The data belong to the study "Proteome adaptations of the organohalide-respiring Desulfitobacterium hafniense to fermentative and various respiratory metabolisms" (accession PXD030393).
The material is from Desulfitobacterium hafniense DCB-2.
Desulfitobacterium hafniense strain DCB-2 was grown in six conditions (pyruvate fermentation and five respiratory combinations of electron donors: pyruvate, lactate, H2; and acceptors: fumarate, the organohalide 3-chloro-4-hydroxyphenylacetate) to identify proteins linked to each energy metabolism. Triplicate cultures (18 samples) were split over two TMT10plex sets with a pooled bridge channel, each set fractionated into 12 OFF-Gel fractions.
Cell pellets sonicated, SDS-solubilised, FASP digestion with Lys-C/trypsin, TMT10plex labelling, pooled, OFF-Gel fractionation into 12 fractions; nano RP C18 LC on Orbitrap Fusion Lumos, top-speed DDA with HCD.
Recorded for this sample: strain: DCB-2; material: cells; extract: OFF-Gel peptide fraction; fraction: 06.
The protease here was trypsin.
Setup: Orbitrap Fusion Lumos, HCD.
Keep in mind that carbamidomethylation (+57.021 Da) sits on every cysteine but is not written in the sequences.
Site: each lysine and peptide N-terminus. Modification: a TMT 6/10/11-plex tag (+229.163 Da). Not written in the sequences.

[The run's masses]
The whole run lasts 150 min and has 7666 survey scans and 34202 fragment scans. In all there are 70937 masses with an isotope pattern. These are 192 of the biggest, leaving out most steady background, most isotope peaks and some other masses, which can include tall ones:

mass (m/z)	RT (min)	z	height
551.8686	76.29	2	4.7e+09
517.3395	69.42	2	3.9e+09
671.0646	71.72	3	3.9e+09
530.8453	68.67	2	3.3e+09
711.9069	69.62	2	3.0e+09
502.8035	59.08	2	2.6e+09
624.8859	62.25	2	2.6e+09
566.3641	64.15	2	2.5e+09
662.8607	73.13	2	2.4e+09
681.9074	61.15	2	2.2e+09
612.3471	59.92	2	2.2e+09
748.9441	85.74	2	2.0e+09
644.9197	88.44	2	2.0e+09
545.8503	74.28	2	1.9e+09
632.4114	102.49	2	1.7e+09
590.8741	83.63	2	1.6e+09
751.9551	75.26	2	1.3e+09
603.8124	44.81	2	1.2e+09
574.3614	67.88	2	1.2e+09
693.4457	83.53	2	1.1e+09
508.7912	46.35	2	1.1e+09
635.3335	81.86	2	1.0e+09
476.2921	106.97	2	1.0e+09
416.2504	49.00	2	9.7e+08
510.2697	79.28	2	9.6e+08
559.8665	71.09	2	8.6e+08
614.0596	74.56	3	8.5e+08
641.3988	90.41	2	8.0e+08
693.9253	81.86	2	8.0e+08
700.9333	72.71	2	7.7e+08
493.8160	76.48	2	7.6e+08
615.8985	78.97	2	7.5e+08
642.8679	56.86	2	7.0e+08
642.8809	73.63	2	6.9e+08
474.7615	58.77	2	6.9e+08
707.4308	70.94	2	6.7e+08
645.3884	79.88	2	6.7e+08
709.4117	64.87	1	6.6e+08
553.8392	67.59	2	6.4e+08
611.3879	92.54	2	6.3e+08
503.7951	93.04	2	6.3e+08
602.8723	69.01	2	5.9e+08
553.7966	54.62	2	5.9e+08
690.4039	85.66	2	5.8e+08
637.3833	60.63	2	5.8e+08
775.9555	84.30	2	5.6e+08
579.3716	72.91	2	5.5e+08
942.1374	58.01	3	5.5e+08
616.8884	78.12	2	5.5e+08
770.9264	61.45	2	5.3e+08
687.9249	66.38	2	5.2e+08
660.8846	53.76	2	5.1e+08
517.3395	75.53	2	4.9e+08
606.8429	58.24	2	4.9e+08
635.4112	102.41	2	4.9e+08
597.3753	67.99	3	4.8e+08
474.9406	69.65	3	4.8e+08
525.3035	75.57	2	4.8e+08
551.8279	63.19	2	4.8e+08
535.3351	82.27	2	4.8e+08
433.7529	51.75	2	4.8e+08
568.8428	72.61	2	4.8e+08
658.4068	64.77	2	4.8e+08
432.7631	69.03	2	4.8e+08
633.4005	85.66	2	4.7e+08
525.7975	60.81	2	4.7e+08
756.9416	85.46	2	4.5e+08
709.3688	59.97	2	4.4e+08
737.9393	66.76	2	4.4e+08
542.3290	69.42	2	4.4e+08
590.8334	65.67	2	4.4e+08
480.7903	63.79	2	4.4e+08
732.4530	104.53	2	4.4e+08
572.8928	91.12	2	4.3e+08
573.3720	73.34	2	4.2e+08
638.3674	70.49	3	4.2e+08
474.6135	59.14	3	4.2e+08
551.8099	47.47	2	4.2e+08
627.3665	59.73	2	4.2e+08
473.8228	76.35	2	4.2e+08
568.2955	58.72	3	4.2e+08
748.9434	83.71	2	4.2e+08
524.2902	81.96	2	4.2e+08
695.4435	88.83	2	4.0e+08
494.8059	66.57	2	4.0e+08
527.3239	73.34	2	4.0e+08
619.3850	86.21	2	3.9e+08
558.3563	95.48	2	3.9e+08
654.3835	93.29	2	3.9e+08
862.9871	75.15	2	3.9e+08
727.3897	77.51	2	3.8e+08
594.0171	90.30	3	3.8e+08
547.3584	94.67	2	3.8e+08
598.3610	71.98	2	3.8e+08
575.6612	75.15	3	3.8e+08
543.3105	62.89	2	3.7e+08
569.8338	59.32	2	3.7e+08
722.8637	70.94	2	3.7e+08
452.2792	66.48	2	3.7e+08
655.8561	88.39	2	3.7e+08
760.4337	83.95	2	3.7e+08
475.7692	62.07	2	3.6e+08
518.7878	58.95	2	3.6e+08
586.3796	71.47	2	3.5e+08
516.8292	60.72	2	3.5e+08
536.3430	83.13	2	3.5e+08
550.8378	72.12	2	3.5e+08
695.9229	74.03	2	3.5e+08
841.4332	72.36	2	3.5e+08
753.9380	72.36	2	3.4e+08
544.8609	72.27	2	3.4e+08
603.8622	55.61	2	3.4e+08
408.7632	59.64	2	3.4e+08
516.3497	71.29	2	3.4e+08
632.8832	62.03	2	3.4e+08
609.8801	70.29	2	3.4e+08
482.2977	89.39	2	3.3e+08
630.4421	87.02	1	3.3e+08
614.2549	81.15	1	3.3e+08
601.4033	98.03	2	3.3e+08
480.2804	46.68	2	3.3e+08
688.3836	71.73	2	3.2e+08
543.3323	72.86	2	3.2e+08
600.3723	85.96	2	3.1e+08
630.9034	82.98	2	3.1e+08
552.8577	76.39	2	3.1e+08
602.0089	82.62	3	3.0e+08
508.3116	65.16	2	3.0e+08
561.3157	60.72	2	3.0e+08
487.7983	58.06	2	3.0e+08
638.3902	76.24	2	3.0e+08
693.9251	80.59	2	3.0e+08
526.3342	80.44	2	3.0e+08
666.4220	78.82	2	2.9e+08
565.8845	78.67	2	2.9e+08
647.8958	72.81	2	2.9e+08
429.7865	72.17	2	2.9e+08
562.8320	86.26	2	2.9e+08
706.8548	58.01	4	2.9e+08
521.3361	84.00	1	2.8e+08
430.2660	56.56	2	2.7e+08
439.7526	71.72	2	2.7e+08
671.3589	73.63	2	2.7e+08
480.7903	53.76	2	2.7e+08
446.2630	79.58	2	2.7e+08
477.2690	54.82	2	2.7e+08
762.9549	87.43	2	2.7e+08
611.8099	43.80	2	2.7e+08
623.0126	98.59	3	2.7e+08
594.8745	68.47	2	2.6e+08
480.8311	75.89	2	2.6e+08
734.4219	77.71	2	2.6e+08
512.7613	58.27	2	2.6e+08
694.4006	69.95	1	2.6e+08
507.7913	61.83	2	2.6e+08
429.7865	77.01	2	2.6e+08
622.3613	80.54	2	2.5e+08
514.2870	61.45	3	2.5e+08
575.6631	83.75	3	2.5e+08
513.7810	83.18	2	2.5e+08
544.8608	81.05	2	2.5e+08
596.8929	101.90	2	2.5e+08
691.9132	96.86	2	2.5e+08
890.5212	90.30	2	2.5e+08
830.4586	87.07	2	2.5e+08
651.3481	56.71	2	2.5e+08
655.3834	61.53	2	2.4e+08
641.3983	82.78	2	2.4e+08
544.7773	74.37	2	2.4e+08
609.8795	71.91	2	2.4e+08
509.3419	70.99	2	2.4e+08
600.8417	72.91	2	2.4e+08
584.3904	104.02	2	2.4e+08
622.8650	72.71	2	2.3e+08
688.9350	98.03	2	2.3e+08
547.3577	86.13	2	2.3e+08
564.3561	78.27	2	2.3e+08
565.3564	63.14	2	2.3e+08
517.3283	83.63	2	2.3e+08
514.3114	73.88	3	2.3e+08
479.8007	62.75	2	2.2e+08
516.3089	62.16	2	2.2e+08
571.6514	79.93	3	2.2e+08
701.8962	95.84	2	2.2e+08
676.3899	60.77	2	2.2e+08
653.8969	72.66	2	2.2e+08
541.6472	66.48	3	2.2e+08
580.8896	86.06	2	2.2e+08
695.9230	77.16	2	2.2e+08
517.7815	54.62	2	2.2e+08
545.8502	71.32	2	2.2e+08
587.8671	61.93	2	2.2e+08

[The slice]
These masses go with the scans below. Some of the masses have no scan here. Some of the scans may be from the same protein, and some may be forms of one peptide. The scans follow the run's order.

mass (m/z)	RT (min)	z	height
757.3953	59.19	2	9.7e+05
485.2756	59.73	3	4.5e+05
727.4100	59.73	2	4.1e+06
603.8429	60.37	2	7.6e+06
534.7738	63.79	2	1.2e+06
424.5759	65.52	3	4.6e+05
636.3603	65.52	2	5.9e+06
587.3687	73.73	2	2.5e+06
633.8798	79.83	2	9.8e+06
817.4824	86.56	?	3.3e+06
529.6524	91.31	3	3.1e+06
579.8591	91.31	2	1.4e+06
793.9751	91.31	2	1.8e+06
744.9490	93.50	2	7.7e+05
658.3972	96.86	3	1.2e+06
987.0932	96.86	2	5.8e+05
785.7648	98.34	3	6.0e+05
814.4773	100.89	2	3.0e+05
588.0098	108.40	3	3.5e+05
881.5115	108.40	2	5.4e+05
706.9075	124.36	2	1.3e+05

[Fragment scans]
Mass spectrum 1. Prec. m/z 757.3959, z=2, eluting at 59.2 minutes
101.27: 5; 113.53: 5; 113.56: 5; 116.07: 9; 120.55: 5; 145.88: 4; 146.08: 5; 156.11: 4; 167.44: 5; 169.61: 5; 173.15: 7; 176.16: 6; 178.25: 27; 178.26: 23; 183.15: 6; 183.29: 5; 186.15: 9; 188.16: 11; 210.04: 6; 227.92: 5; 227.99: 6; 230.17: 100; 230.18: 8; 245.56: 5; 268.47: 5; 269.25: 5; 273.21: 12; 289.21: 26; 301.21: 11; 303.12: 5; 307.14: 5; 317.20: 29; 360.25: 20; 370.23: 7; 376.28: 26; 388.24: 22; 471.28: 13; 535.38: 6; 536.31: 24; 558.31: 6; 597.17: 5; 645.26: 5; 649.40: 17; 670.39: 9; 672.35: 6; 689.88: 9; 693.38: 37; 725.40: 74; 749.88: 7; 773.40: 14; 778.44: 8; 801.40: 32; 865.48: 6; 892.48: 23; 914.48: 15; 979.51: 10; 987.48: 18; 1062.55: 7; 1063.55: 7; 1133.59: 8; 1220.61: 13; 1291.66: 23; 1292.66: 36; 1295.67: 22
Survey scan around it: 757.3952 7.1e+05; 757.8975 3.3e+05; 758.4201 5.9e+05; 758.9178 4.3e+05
Fragment ions:
m/z 230.17: intact tag
m/z 725.40: parent-CH4SO++
m/z 801.40: b6-CH4SO
m/z 317.20: b1
m/z 289.21: a1
m/z 376.28: y1
m/z 536.31: y2
m/z 892.48: y5
m/z 388.24: b2
m/z 360.25: a2
m/z 649.40: y3
m/z 914.48: b7-CH4SO
m/z 471.28: b3-CH4SO
m/z 979.51: y6
m/z 1133.59: y8-CH4SO
m/z 778.44: y4
m/z 1063.55: y7-CH4SO iso1
m/z 1062.55: y7-CH4SO
m/z 370.23: b2-H2O
m/z 672.35: b5-CH4SO
m/z 558.31: b4-CH4SO
Proposed sequence: SAM(ox)SNELCK
Match probability: 99%
Not ruled out: none in contention
From: Cyclic nucleotide-binding protein (Dhaf_0702, B8FVY0)

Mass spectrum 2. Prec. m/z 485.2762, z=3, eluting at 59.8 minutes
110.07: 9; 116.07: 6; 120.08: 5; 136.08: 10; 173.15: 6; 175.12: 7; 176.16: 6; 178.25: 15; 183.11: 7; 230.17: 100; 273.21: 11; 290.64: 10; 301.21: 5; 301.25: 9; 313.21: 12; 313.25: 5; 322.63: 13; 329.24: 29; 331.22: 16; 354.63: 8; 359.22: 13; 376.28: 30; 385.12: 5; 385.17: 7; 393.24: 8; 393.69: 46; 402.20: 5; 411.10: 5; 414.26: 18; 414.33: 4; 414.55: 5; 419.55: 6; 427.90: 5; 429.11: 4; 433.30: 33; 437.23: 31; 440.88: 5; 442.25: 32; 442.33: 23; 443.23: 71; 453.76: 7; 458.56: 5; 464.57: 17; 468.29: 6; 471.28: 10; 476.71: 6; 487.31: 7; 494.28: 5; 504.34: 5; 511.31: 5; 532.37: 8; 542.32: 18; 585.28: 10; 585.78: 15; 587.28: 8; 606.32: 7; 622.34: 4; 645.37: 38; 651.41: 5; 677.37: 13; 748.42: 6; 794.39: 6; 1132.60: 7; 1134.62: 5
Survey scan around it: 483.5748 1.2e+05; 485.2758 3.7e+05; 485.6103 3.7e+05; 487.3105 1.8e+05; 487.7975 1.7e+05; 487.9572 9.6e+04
Fragment ions:
m/z 230.17: intact tag
m/z 433.30: y2
m/z 376.28: y1
m/z 136.08: immonium Y
m/z 393.24: b1
m/z 532.37: y3
m/z 794.39: b5
m/z 494.28: b2
m/z 622.34: b3
Proposed sequence: YTQGDQVGK
Match probability: 90%
Not ruled out: none in contention
From: Penicillin-binding protein 2 (Dhaf_4348, B8FVF1)

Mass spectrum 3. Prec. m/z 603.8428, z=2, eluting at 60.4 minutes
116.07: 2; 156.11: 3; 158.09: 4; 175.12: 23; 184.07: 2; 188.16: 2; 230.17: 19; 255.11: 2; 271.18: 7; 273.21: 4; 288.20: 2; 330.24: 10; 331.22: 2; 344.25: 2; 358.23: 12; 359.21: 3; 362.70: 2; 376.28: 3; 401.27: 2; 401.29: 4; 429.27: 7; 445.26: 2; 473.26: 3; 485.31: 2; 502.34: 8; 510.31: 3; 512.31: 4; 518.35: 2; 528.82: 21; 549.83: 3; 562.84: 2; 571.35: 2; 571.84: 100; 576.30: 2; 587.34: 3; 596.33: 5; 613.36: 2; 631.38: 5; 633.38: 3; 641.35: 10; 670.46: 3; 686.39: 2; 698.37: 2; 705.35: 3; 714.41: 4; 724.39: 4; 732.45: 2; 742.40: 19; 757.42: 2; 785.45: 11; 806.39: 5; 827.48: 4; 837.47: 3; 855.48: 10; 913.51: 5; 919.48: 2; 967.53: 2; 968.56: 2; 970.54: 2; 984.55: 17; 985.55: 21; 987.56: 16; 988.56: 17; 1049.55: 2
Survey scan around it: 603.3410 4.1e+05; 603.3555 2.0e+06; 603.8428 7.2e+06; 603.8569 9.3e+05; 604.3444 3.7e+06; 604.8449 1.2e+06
Fragment ions:
m/z 571.84: parent-CH4SO++
m/z 175.12: y1
m/z 230.17: intact tag
m/z 742.40: b5-CH4SO
m/z 358.23: b1
m/z 785.45: y7-CH4SO
m/z 641.35: b4-CH4SO
m/z 855.48: b6-CH4SO
m/z 330.24: a1
m/z 502.34: y4
m/z 429.27: b2
m/z 271.18: y2-NH3
m/z 631.38: y5
m/z 806.39: b5
m/z 512.31: b3-CH4SO
m/z 401.29: y3
m/z 158.09: y1-NH3
m/z 705.35: b4
m/z 288.20: y2
m/z 919.48: b6
m/z 576.30: b3
m/z 401.27: a2
m/z 485.31: y4-NH3
m/z 968.56: b7-CH4SO
Proposed sequence: QAM(ox)ETIIR
Match probability: 99%
Not ruled out: none in contention
From: Mycofactocin maturase MftC (Dhaf_3352, B8G2M0)

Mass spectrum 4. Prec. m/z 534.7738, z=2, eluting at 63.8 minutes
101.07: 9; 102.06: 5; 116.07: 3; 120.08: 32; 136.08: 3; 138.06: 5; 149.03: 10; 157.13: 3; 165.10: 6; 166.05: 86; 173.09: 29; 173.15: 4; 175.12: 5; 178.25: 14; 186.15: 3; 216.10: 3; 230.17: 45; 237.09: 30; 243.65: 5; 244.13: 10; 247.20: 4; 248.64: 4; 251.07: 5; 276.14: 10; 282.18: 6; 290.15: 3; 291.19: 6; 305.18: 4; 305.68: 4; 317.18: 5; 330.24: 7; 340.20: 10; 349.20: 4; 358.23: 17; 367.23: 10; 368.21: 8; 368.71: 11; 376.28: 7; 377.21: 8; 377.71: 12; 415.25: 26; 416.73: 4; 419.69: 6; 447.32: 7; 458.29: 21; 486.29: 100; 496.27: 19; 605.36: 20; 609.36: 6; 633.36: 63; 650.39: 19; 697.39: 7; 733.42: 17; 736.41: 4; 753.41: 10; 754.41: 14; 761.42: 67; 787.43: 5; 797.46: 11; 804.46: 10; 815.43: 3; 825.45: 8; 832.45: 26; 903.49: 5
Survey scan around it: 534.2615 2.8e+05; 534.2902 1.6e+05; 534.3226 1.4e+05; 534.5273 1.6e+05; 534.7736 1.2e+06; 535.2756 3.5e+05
Fragment ions:
m/z 486.29: b3
m/z 166.05: y1
m/z 761.42: b5
m/z 633.36: b4
m/z 230.17: intact tag
m/z 120.08: immonium F
m/z 237.09: y2
m/z 173.09: y2-CH4SO
m/z 832.45: b6
m/z 415.25: b2
m/z 458.29: a3
m/z 605.36: a4
m/z 733.42: a5
m/z 358.23: b1
m/z 244.13: y3-CH4SO
m/z 804.46: a6
m/z 276.14: int(FQ)
m/z 101.07: immonium Q
m/z 330.24: a1
m/z 102.06: y1-CH4SO
m/z 903.49: b7
m/z 815.43: b6-NH3
Proposed sequence: QGAFQAAM(ox)
Match probability: 99%
Not ruled out: none in contention
From: Mycofactocin maturase MftC (Dhaf_3352, B8G2M0)

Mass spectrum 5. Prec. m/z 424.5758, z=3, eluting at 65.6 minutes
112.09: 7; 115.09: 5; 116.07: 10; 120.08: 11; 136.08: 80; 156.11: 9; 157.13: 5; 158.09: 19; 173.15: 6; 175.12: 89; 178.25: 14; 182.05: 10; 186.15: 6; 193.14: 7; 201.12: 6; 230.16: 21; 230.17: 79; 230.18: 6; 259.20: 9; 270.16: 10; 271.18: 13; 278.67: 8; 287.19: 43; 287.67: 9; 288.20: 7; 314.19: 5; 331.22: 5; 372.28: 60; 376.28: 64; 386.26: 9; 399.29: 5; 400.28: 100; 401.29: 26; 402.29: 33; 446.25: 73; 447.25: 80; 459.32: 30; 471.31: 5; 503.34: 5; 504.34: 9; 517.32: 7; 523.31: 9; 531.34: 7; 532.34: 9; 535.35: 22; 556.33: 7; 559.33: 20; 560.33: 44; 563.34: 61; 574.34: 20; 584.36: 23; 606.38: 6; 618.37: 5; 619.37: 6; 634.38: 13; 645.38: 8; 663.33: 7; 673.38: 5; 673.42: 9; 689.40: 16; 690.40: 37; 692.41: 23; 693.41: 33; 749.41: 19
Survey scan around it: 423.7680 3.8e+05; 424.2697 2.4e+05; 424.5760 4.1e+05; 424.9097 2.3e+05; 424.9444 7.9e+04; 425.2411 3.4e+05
Fragment ions:
m/z 400.28: b2
m/z 136.08: immonium Y
m/z 230.17: intact tag
m/z 376.28: y1
m/z 563.34: b3
m/z 372.28: a2
m/z 287.19: b1
m/z 459.32: y2-CH4SO
m/z 535.35: a3
m/z 574.34: y3-CH4SO
m/z 749.41: b5
m/z 634.38: b4
m/z 523.31: y2
m/z 259.20: a1
m/z 645.38: y4-CH4SO
m/z 606.38: a4
Proposed sequence: GIYADM(ox)K
Match probability: 99%
Not ruled out: none in contention
From: Periplasmic binding protein (Dhaf_0343, B8G1N7)

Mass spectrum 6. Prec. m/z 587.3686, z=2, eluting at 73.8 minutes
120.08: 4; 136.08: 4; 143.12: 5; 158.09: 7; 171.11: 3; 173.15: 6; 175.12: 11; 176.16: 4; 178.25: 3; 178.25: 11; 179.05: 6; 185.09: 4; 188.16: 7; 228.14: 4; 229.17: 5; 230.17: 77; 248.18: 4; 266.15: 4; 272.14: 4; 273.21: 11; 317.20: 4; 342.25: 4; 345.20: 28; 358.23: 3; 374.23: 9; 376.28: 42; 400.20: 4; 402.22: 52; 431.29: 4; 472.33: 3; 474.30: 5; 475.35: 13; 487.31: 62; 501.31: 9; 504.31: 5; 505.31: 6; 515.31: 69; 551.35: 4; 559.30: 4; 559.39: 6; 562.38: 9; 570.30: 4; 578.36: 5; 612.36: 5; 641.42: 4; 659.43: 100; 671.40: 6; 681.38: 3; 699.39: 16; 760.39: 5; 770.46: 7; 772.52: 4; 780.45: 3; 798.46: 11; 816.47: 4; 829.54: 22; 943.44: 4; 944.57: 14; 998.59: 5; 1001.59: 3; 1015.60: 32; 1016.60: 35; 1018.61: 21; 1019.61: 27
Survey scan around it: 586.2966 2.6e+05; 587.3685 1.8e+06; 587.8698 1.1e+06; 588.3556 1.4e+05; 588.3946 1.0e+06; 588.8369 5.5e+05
Fragment ions:
m/z 659.43: y4
m/z 230.17: intact tag
m/z 515.31: b3
m/z 487.31: a3
m/z 402.22: b2
m/z 376.28: y1
m/z 345.20: b1
m/z 829.54: y6
m/z 699.39: b5
m/z 475.35: y2
m/z 798.46: b6
m/z 374.23: a2
m/z 562.38: y3
m/z 770.46: a6
m/z 671.40: a5
m/z 578.36: parent-H2O++
m/z 612.36: b4
m/z 143.12: int(GL-CO)
m/z 772.52: y5
m/z 185.09: int(PS)
m/z 317.20: a1
m/z 641.42: y4-H2O
m/z 171.11: int(GL)
m/z 681.38: b5-H2O
m/z 780.45: b6-H2O
Proposed sequence: DGLPSVK
Match probability: 99%
Not ruled out: none in contention
From: dTTP/UTP pyrophosphatase (DSY3181, Q24SM2)

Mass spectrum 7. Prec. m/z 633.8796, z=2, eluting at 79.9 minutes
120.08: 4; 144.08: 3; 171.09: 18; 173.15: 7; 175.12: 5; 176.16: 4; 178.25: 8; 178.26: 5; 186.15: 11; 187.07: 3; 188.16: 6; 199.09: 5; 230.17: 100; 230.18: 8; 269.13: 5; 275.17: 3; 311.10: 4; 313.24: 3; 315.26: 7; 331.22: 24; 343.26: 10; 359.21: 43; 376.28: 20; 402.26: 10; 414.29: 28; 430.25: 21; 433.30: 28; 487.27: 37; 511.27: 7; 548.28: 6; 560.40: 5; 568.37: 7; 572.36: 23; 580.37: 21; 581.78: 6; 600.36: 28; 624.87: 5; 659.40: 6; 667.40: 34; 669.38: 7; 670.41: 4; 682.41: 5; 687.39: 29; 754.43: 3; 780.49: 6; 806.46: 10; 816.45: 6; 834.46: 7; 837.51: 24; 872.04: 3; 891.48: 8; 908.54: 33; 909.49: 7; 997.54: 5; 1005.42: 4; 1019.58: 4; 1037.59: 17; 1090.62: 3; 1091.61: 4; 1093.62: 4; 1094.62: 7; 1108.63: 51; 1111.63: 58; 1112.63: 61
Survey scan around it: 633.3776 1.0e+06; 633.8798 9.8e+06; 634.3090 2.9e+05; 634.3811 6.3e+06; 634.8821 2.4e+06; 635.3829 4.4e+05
Fragment ions:
m/z 230.17: intact tag
m/z 359.21: b1
m/z 487.27: b3
m/z 667.40: y4
m/z 908.54: y7
m/z 687.39: b5
m/z 600.36: b4
m/z 433.30: y2
m/z 837.51: y6
m/z 331.22: a1
m/z 572.36: a4
m/z 430.25: b2
m/z 580.37: y3
m/z 376.28: y1
m/z 402.26: a2
m/z 806.46: a6
m/z 891.48: b7
m/z 834.46: b6
m/z 669.38: b5-H2O
m/z 659.40: a5
m/z 780.49: y5
m/z 816.45: b6-H2O
m/z 624.87: parent-H2O++
m/z 120.08: immonium F
Proposed sequence: EAGLSFGK
Match probability: 99%
Not ruled out: none in contention
From: Periplasmic binding protein (Dhaf_0343, B8G1N7)

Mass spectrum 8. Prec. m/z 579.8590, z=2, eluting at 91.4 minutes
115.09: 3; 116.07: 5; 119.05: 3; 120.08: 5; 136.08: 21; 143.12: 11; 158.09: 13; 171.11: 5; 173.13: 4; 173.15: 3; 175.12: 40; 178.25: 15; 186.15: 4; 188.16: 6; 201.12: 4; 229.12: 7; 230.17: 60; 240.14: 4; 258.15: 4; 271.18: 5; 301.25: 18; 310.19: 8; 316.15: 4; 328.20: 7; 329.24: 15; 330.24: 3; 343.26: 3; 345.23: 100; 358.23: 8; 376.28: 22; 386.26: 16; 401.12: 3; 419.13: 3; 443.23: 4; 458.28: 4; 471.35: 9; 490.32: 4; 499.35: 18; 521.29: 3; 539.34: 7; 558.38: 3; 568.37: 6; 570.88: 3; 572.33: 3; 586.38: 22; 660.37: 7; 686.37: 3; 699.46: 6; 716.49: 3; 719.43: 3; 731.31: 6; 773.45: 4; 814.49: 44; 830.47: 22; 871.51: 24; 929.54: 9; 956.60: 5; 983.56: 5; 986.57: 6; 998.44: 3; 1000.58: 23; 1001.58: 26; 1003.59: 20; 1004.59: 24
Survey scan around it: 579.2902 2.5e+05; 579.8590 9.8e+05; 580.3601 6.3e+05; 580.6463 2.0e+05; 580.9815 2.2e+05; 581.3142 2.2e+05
Fragment ions:
m/z 345.23: y3
m/z 230.17: intact tag
m/z 814.49: b6
m/z 175.12: y1
m/z 871.51: b7
m/z 586.38: b4
m/z 830.47: y8
m/z 301.25: a1
m/z 499.35: b3
m/z 386.26: b2
m/z 329.24: b1
m/z 158.09: y1-NH3
m/z 143.12: int(GI-CO)
m/z 471.35: a3
m/z 229.12: int(LD)
m/z 660.37: y6
m/z 328.20: y3-NH3
m/z 699.46: b5
m/z 568.37: b4-H2O
m/z 171.11: int(GI)
m/z 271.18: y2-NH3
m/z 443.23: y4-NH3
m/z 773.45: y7
m/z 258.15: int(GIS)
m/z 240.14: int(GIS-H2O)
m/z 316.15: int(SLD)
m/z 201.12: int(IS)
m/z 173.13: int(IS-CO)
m/z 558.38: a4
Proposed sequence: VGISLDGLR
Match probability: 99%
Not ruled out: none in contention
From: Mycofactocin maturase MftC (Dhaf_3352, B8G2M0)

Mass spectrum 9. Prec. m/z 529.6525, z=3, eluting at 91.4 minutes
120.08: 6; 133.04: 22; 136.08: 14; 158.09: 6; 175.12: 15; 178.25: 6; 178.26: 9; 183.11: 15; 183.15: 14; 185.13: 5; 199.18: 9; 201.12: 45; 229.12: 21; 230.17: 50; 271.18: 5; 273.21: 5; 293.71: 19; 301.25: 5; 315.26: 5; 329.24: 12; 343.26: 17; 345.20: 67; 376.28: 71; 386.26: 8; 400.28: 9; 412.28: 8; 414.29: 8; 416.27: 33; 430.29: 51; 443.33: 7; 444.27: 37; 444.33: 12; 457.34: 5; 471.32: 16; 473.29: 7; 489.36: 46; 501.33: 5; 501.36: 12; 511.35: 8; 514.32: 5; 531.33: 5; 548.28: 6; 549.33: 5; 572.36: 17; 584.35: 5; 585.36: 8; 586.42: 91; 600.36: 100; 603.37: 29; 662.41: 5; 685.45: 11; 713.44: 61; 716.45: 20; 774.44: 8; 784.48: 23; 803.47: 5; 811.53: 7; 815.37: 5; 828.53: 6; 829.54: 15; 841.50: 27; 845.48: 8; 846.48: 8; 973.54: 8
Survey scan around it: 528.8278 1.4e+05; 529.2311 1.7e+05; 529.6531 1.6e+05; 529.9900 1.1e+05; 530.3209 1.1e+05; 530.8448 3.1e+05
Fragment ions:
m/z 600.36: b4
m/z 586.42: y3
m/z 376.28: y1
m/z 713.44: b5
m/z 230.17: intact tag
m/z 489.36: y2
m/z 841.50: b7
m/z 784.48: b6
m/z 133.04: immonium C(cam)
m/z 293.71: y3++
m/z 343.26: b1
m/z 572.36: a4
m/z 471.32: b3
m/z 685.45: a5
m/z 400.28: b2
m/z 803.47: y5
m/z 185.13: int(LA)
m/z 315.26: a1
Proposed sequence: LGAELAGCPLK
Match probability: 99%
Not ruled out: none in contention
From: Polyprenyl synthetase (Dhaf_3364, B8G2N2)

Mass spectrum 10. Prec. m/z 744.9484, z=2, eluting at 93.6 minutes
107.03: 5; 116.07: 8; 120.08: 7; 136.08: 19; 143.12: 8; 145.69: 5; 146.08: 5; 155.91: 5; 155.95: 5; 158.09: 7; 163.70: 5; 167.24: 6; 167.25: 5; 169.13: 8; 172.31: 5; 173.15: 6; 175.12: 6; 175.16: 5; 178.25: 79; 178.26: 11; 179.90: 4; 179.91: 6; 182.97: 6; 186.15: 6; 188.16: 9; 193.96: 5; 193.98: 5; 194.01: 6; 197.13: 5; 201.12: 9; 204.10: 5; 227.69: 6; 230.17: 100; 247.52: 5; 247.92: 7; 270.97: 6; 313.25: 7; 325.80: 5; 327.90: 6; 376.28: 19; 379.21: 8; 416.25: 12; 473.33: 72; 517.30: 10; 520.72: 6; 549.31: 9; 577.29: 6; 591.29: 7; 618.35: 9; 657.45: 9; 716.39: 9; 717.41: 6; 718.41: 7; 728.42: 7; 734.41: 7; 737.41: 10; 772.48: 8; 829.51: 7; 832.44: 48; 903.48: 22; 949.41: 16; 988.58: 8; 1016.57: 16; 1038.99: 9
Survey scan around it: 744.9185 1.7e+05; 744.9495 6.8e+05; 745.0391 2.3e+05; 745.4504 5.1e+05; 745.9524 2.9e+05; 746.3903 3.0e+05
Fragment ions:
m/z 230.17: intact tag
m/z 473.33: y2
m/z 832.44: b5
m/z 903.48: b6
m/z 376.28: y1
m/z 1016.57: b7
m/z 416.25: b1
m/z 517.30: b2
m/z 618.35: b3
m/z 657.45: y4
m/z 988.58: a7
m/z 772.48: y5
m/z 717.41: b4
Proposed sequence: WTTVDALPK
Match probability: 99%
Not ruled out: none in contention
From: Polysaccharide deacetylase (Dhaf_4727, B8FYX0)

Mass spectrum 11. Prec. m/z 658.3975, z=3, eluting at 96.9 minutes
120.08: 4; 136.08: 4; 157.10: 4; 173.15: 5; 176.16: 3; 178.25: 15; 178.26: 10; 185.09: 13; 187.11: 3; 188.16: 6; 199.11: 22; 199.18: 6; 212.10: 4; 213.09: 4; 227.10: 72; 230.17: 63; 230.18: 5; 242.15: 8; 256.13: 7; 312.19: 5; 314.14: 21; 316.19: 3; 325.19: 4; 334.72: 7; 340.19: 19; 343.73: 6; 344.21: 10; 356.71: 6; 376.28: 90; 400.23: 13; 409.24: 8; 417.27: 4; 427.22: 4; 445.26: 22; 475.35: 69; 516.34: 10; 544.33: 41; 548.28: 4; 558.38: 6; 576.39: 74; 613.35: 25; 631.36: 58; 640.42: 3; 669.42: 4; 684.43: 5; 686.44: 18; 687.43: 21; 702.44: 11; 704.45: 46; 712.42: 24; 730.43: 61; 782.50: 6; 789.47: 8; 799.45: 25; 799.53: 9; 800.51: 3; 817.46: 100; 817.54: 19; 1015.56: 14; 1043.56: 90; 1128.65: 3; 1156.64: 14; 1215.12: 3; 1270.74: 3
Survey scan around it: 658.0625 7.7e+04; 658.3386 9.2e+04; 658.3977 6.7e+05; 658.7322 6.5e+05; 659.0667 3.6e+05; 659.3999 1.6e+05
Fragment ions:
m/z 817.46: b6
m/z 376.28: y1
m/z 1043.56: b8
m/z 576.39: y3
m/z 227.10: int(PE)
m/z 475.35: y2
m/z 230.17: intact tag
m/z 730.43: b5
m/z 631.36: b4
m/z 704.45: y4
m/z 544.33: b3
m/z 613.35: b4-H2O
m/z 799.45: b6-H2O
m/z 712.42: b5-H2O
m/z 445.26: b2
m/z 199.11: int(PE-CO)
m/z 687.43: y4-NH3
m/z 314.14: int(SPE)
m/z 817.54: y5
m/z 340.19: int(PEI)
m/z 686.44: y4-H2O
m/z 1156.64: b9
m/z 1015.56: a8
m/z 185.09: int(SP)
m/z 702.44: a5
m/z 344.21: b1
m/z 516.34: a3
m/z 799.53: y5-H2O
m/z 242.15: int(LQ)
m/z 789.47: a6
m/z 343.73: y4-H2O++
m/z 558.38: y3-H2O
m/z 417.27: a2
m/z 157.10: int(SP-CO)
m/z 427.22: int(SPEI)
m/z 1128.65: a9
m/z 800.51: y5-NH3
m/z 187.11: int(VS)
Proposed sequence: NTVSVSPEILQTVK
Match probability: 99%
Not ruled out: none in contention
From: Penicillin-binding protein 2 (Dhaf_4348, B8FVF1)

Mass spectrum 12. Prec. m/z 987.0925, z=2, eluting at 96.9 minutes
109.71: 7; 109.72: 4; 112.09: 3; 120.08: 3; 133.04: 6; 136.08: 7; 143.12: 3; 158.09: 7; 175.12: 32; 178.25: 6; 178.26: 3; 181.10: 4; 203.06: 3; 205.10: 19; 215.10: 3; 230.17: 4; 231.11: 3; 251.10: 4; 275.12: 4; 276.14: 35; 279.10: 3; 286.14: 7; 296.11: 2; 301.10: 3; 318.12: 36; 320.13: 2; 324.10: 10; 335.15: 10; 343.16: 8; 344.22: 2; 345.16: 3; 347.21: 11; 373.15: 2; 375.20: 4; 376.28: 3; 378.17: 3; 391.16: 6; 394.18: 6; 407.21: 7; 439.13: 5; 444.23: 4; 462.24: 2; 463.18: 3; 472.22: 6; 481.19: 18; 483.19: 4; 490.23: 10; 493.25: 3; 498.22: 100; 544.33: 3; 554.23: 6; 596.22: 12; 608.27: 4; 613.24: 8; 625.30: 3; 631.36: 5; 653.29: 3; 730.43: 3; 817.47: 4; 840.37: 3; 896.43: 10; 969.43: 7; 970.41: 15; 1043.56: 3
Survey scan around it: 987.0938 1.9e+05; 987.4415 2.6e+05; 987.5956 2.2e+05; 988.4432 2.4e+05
Same neutral mass as scan 11, at another charge and at about the same time. Shared peaks include scan 11's b1, b3, b4, b5, b6, b8 and y1.
Fragment ions:
m/z 631.36: b4
m/z 230.17: intact tag
m/z 817.47: b6
m/z 376.28: y1
m/z 730.43: b5
m/z 1043.56: b8
m/z 544.33: b3
m/z 344.22: b1
Proposed sequence: NTVSVSPEILQTVK
Match probability: 90%
Not ruled out: none in contention
From: Penicillin-binding protein 2 (Dhaf_4348, B8FVF1)

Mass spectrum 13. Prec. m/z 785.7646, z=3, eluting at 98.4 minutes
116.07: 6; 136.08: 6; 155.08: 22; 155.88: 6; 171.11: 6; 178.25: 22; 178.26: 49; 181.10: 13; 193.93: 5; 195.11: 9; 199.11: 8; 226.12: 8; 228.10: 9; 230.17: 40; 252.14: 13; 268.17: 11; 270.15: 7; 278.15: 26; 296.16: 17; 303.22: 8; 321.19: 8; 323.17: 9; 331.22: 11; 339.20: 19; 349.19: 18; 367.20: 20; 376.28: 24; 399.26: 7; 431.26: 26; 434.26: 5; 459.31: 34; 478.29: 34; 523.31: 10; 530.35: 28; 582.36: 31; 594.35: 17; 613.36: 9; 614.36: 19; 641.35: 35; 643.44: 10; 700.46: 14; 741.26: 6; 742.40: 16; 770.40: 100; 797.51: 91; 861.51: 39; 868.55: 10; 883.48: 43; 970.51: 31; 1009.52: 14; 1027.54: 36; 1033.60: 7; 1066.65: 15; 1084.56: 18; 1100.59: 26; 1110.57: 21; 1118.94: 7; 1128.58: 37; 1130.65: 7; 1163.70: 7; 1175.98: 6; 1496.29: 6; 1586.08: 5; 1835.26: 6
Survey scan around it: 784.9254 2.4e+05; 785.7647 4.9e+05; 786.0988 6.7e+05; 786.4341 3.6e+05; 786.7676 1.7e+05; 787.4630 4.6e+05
Fragment ions:
m/z 770.40: b4
m/z 797.51: y6-CH4SO
m/z 883.48: b5
m/z 230.17: intact tag
m/z 861.51: y6
m/z 1128.58: b8
m/z 1027.54: b7
m/z 641.35: b3
m/z 478.29: b2
m/z 459.31: y2-CH4SO
m/z 582.36: y10-CH4SO++
m/z 970.51: b6
m/z 530.35: y3-CH4SO
m/z 431.26: y6++
m/z 1100.59: a8
m/z 278.15: int(TPP-H2O)
m/z 376.28: y1
m/z 155.08: int(PG)
m/z 1110.57: b8-H2O
m/z 367.20: int(PPTA)
m/z 339.20: int(APGL)
m/z 614.36: y10++
m/z 594.35: y3
m/z 296.16: int(TPP)
m/z 742.40: a4
m/z 1066.65: y9-CH4SO
m/z 1009.52: b7-H2O
m/z 700.46: y5-CH4SO
m/z 181.10: int(TP-H2O)
m/z 252.14: int(PTA-H2O)
m/z 331.22: b1
m/z 268.17: int(PGL)
m/z 868.55: y7-CH4SO
m/z 643.44: y4-CH4SO
m/z 523.31: y2
m/z 195.11: int(PP)
m/z 613.36: a3
m/z 226.12: int(APG)
m/z 199.11: int(TP)
m/z 303.22: a1
m/z 399.26: y6-CH4SO++
m/z 1130.65: y9
m/z 1163.70: y10-CH4SO
m/z 270.15: int(PTA)
m/z 1033.60: y8
m/z 171.11: int(GL)
m/z 136.08: immonium Y
Proposed sequence: TFYELSGTPPTAPGLAM(ox)K
Match probability: 99%
Not ruled out: none in contention
From: Polysaccharide deacetylase (Dhaf_4727, B8FYX0)

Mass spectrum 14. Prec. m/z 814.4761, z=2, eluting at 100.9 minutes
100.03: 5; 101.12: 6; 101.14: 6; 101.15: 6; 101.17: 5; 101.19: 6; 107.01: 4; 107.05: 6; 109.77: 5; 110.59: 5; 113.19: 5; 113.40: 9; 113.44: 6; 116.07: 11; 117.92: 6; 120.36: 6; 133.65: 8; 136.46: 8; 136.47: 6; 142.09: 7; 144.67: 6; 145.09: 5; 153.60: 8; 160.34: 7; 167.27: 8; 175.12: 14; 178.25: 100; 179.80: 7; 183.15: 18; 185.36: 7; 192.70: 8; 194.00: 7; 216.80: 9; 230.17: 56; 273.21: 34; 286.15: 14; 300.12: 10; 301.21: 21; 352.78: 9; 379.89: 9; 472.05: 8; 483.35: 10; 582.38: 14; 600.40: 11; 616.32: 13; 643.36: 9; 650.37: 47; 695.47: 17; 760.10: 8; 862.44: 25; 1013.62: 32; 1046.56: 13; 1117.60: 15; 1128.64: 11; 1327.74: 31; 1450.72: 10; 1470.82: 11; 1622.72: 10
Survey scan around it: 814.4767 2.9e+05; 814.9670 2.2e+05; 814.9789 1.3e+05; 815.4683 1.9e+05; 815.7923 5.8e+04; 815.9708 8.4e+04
Fragment ions:
m/z 230.17: intact tag
m/z 650.37: y5
m/z 273.21: a1
m/z 1327.74: y12
m/z 862.44: y7
m/z 301.21: b1
m/z 695.47: b5
m/z 1117.60: y10
m/z 582.38: b4
m/z 175.12: y1
m/z 286.15: y2-NH3
m/z 1046.56: y9
m/z 483.35: a3
m/z 300.12: int(PDS)
Proposed sequence: APIALAPDSFIQR
Match probability: 95%
Not ruled out: none in contention
From: Pseudouridine synthase (Dhaf_2390, B8FTI5)

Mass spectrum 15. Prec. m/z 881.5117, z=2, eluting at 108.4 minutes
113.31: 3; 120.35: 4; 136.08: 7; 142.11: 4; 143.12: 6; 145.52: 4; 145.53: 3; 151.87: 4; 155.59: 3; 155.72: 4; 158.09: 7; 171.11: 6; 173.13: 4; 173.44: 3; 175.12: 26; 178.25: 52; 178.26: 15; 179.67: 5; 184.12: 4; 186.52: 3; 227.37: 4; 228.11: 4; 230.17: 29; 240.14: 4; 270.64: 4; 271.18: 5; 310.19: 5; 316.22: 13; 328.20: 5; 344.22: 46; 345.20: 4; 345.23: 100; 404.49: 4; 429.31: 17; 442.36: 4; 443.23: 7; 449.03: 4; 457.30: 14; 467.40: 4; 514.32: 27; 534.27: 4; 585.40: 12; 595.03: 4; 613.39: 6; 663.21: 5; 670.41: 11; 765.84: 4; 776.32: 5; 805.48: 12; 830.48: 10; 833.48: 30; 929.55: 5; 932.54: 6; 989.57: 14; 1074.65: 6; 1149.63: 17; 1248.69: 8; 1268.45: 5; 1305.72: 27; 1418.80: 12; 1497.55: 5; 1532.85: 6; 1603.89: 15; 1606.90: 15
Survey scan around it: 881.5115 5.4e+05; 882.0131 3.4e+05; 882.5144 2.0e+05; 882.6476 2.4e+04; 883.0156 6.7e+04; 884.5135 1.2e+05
Compared with scan 8, this peptide measures about 603.31 Da heavier. Shared peaks include scan 8's y1, y3 and y8. Moved by the same mass: scan 8's b1 to 932.54 (b7 here), b2 to 989.57 (b8 here).
Fragment ions:
m/z 345.23: y3
m/z 344.22: b1
m/z 833.48: b6
m/z 230.17: intact tag
m/z 1305.72: y13
m/z 514.32: b3
m/z 175.12: y1
m/z 429.31: a2
m/z 1149.63: y11
m/z 457.30: b2
m/z 989.57: b8
m/z 316.22: a1
m/z 1418.80: y14
m/z 585.40: a4
m/z 805.48: a6
m/z 670.41: b5
m/z 830.48: y8
m/z 1248.69: y12
m/z 158.09: y1-NH3
m/z 443.23: y4-NH3
m/z 136.08: immonium Y
m/z 171.11: int(IG)
m/z 613.39: b4
m/z 143.12: int(IG-CO)
m/z 932.54: b7
m/z 328.20: y3-NH3
m/z 929.55: y9
m/z 271.18: y2-NH3
Proposed sequence: NIGVGYVGISLDGLR
Match probability: 99%
Not ruled out: none in contention
From: Mycofactocin maturase MftC (Dhaf_3352, B8G2M0)

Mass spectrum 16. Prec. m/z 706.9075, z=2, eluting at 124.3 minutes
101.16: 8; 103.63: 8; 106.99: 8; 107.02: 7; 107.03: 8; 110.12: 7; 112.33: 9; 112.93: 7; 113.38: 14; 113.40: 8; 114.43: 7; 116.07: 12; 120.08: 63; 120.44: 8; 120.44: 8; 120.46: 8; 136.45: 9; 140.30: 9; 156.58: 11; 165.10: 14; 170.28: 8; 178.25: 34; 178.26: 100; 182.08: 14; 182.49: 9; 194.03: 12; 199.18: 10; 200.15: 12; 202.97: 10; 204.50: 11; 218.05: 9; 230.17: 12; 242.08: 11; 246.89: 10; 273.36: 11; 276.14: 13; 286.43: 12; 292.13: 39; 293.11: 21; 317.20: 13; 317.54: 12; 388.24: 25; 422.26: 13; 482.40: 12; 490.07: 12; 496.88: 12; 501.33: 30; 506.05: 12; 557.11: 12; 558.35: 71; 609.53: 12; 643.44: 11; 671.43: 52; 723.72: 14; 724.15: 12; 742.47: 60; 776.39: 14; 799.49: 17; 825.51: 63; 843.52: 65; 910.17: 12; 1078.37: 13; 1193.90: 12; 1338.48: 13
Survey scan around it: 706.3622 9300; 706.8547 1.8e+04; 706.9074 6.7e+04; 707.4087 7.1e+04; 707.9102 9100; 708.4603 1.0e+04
Fragment ions:
m/z 558.35: b4
m/z 843.52: b7
m/z 825.51: b7-H2O
m/z 120.08: immonium F
m/z 742.47: b6
m/z 671.43: b5
m/z 292.13: y2-H2O
m/z 501.33: b3
m/z 388.24: b2
m/z 293.11: y2-NH3
m/z 182.08: y1
m/z 276.14: int(FQ)
m/z 317.20: b1
m/z 230.17: intact tag
m/z 643.44: a5
Proposed sequence: SAIGLATIFQY
Match probability: 99%
Not ruled out: none in contention
From: Polyprenyl synthetase (Dhaf_3364, B8G2N2)

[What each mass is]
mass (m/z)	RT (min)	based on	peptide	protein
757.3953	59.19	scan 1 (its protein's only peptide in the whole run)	SAM(ox)SNELCK	Cyclic nucleotide-binding protein (B8FVY0) (rests on one peptide)
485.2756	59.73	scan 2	YTQGDQVGK	Penicillin-binding protein 2 (B8FVF1)
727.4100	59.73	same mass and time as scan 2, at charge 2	YTQGDQVGK	Penicillin-binding protein 2 (B8FVF1)
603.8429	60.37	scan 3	QAM(ox)ETIIR	Mycofactocin maturase MftC (B8G2M0)
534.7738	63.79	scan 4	QGAFQAAM(ox)	Mycofactocin maturase MftC (B8G2M0)
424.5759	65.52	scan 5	GIYADM(ox)K	Periplasmic binding protein (B8G1N7)
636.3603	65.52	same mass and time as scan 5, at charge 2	GIYADM(ox)K	Periplasmic binding protein (B8G1N7)
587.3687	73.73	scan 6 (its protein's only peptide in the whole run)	DGLPSVK	DSY3181 (rests on one peptide)
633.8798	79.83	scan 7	EAGLSFGK	Periplasmic binding protein (B8G1N7)
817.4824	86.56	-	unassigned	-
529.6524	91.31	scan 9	LGAELAGCPLK	Polyprenyl synthetase (B8G2N2)
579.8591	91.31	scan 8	VGISLDGLR	Mycofactocin maturase MftC (B8G2M0)
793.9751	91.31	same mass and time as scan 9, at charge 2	LGAELAGCPLK	Polyprenyl synthetase (B8G2N2)
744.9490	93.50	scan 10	WTTVDALPK	Polysaccharide deacetylase (B8FYX0)
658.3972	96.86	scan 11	NTVSVSPEILQTVK	Penicillin-binding protein 2 (B8FVF1)
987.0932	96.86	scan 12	NTVSVSPEILQTVK	Penicillin-binding protein 2 (B8FVF1)
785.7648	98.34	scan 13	TFYELSGTPPTAPGLAM(ox)K	Polysaccharide deacetylase (B8FYX0)
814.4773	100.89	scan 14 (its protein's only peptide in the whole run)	APIALAPDSFIQR	Pseudouridine synthase (B8FTI5) (rests on one peptide)
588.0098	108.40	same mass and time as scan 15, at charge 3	NIGVGYVGISLDGLR	Mycofactocin maturase MftC (B8G2M0)
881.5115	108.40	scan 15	NIGVGYVGISLDGLR	Mycofactocin maturase MftC (B8G2M0)
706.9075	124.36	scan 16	SAIGLATIFQY	Polyprenyl synthetase (B8G2N2)

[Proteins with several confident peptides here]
- Scans 2, 11 and 12: 2 peptides of Penicillin-binding protein 2 (Dhaf_4348, B8FVF1). These scans cover residues 212-220 and 590-603 of its 697 residues.
- Scans 3, 4, 8 and 15: 4 peptides of Mycofactocin maturase MftC (Dhaf_3352, B8G2M0). These scans cover residues 133-147, 157-164 and 232-239 of its 391 residues.
- Scans 5 and 7: 2 peptides of Periplasmic binding protein (Dhaf_0343, B8G1N7). These scans cover residues 354-368 of its 373 residues.
- Scans 9 and 16: 2 peptides of Polyprenyl synthetase (Dhaf_3364, B8G2N2). These scans cover residues 63-73 and 170-180 of its 251 residues.
- Scans 10 and 13: 2 peptides of Polysaccharide deacetylase (Dhaf_4727, B8FYX0). These scans cover residues 127-144 and 319-327 of its 357 residues.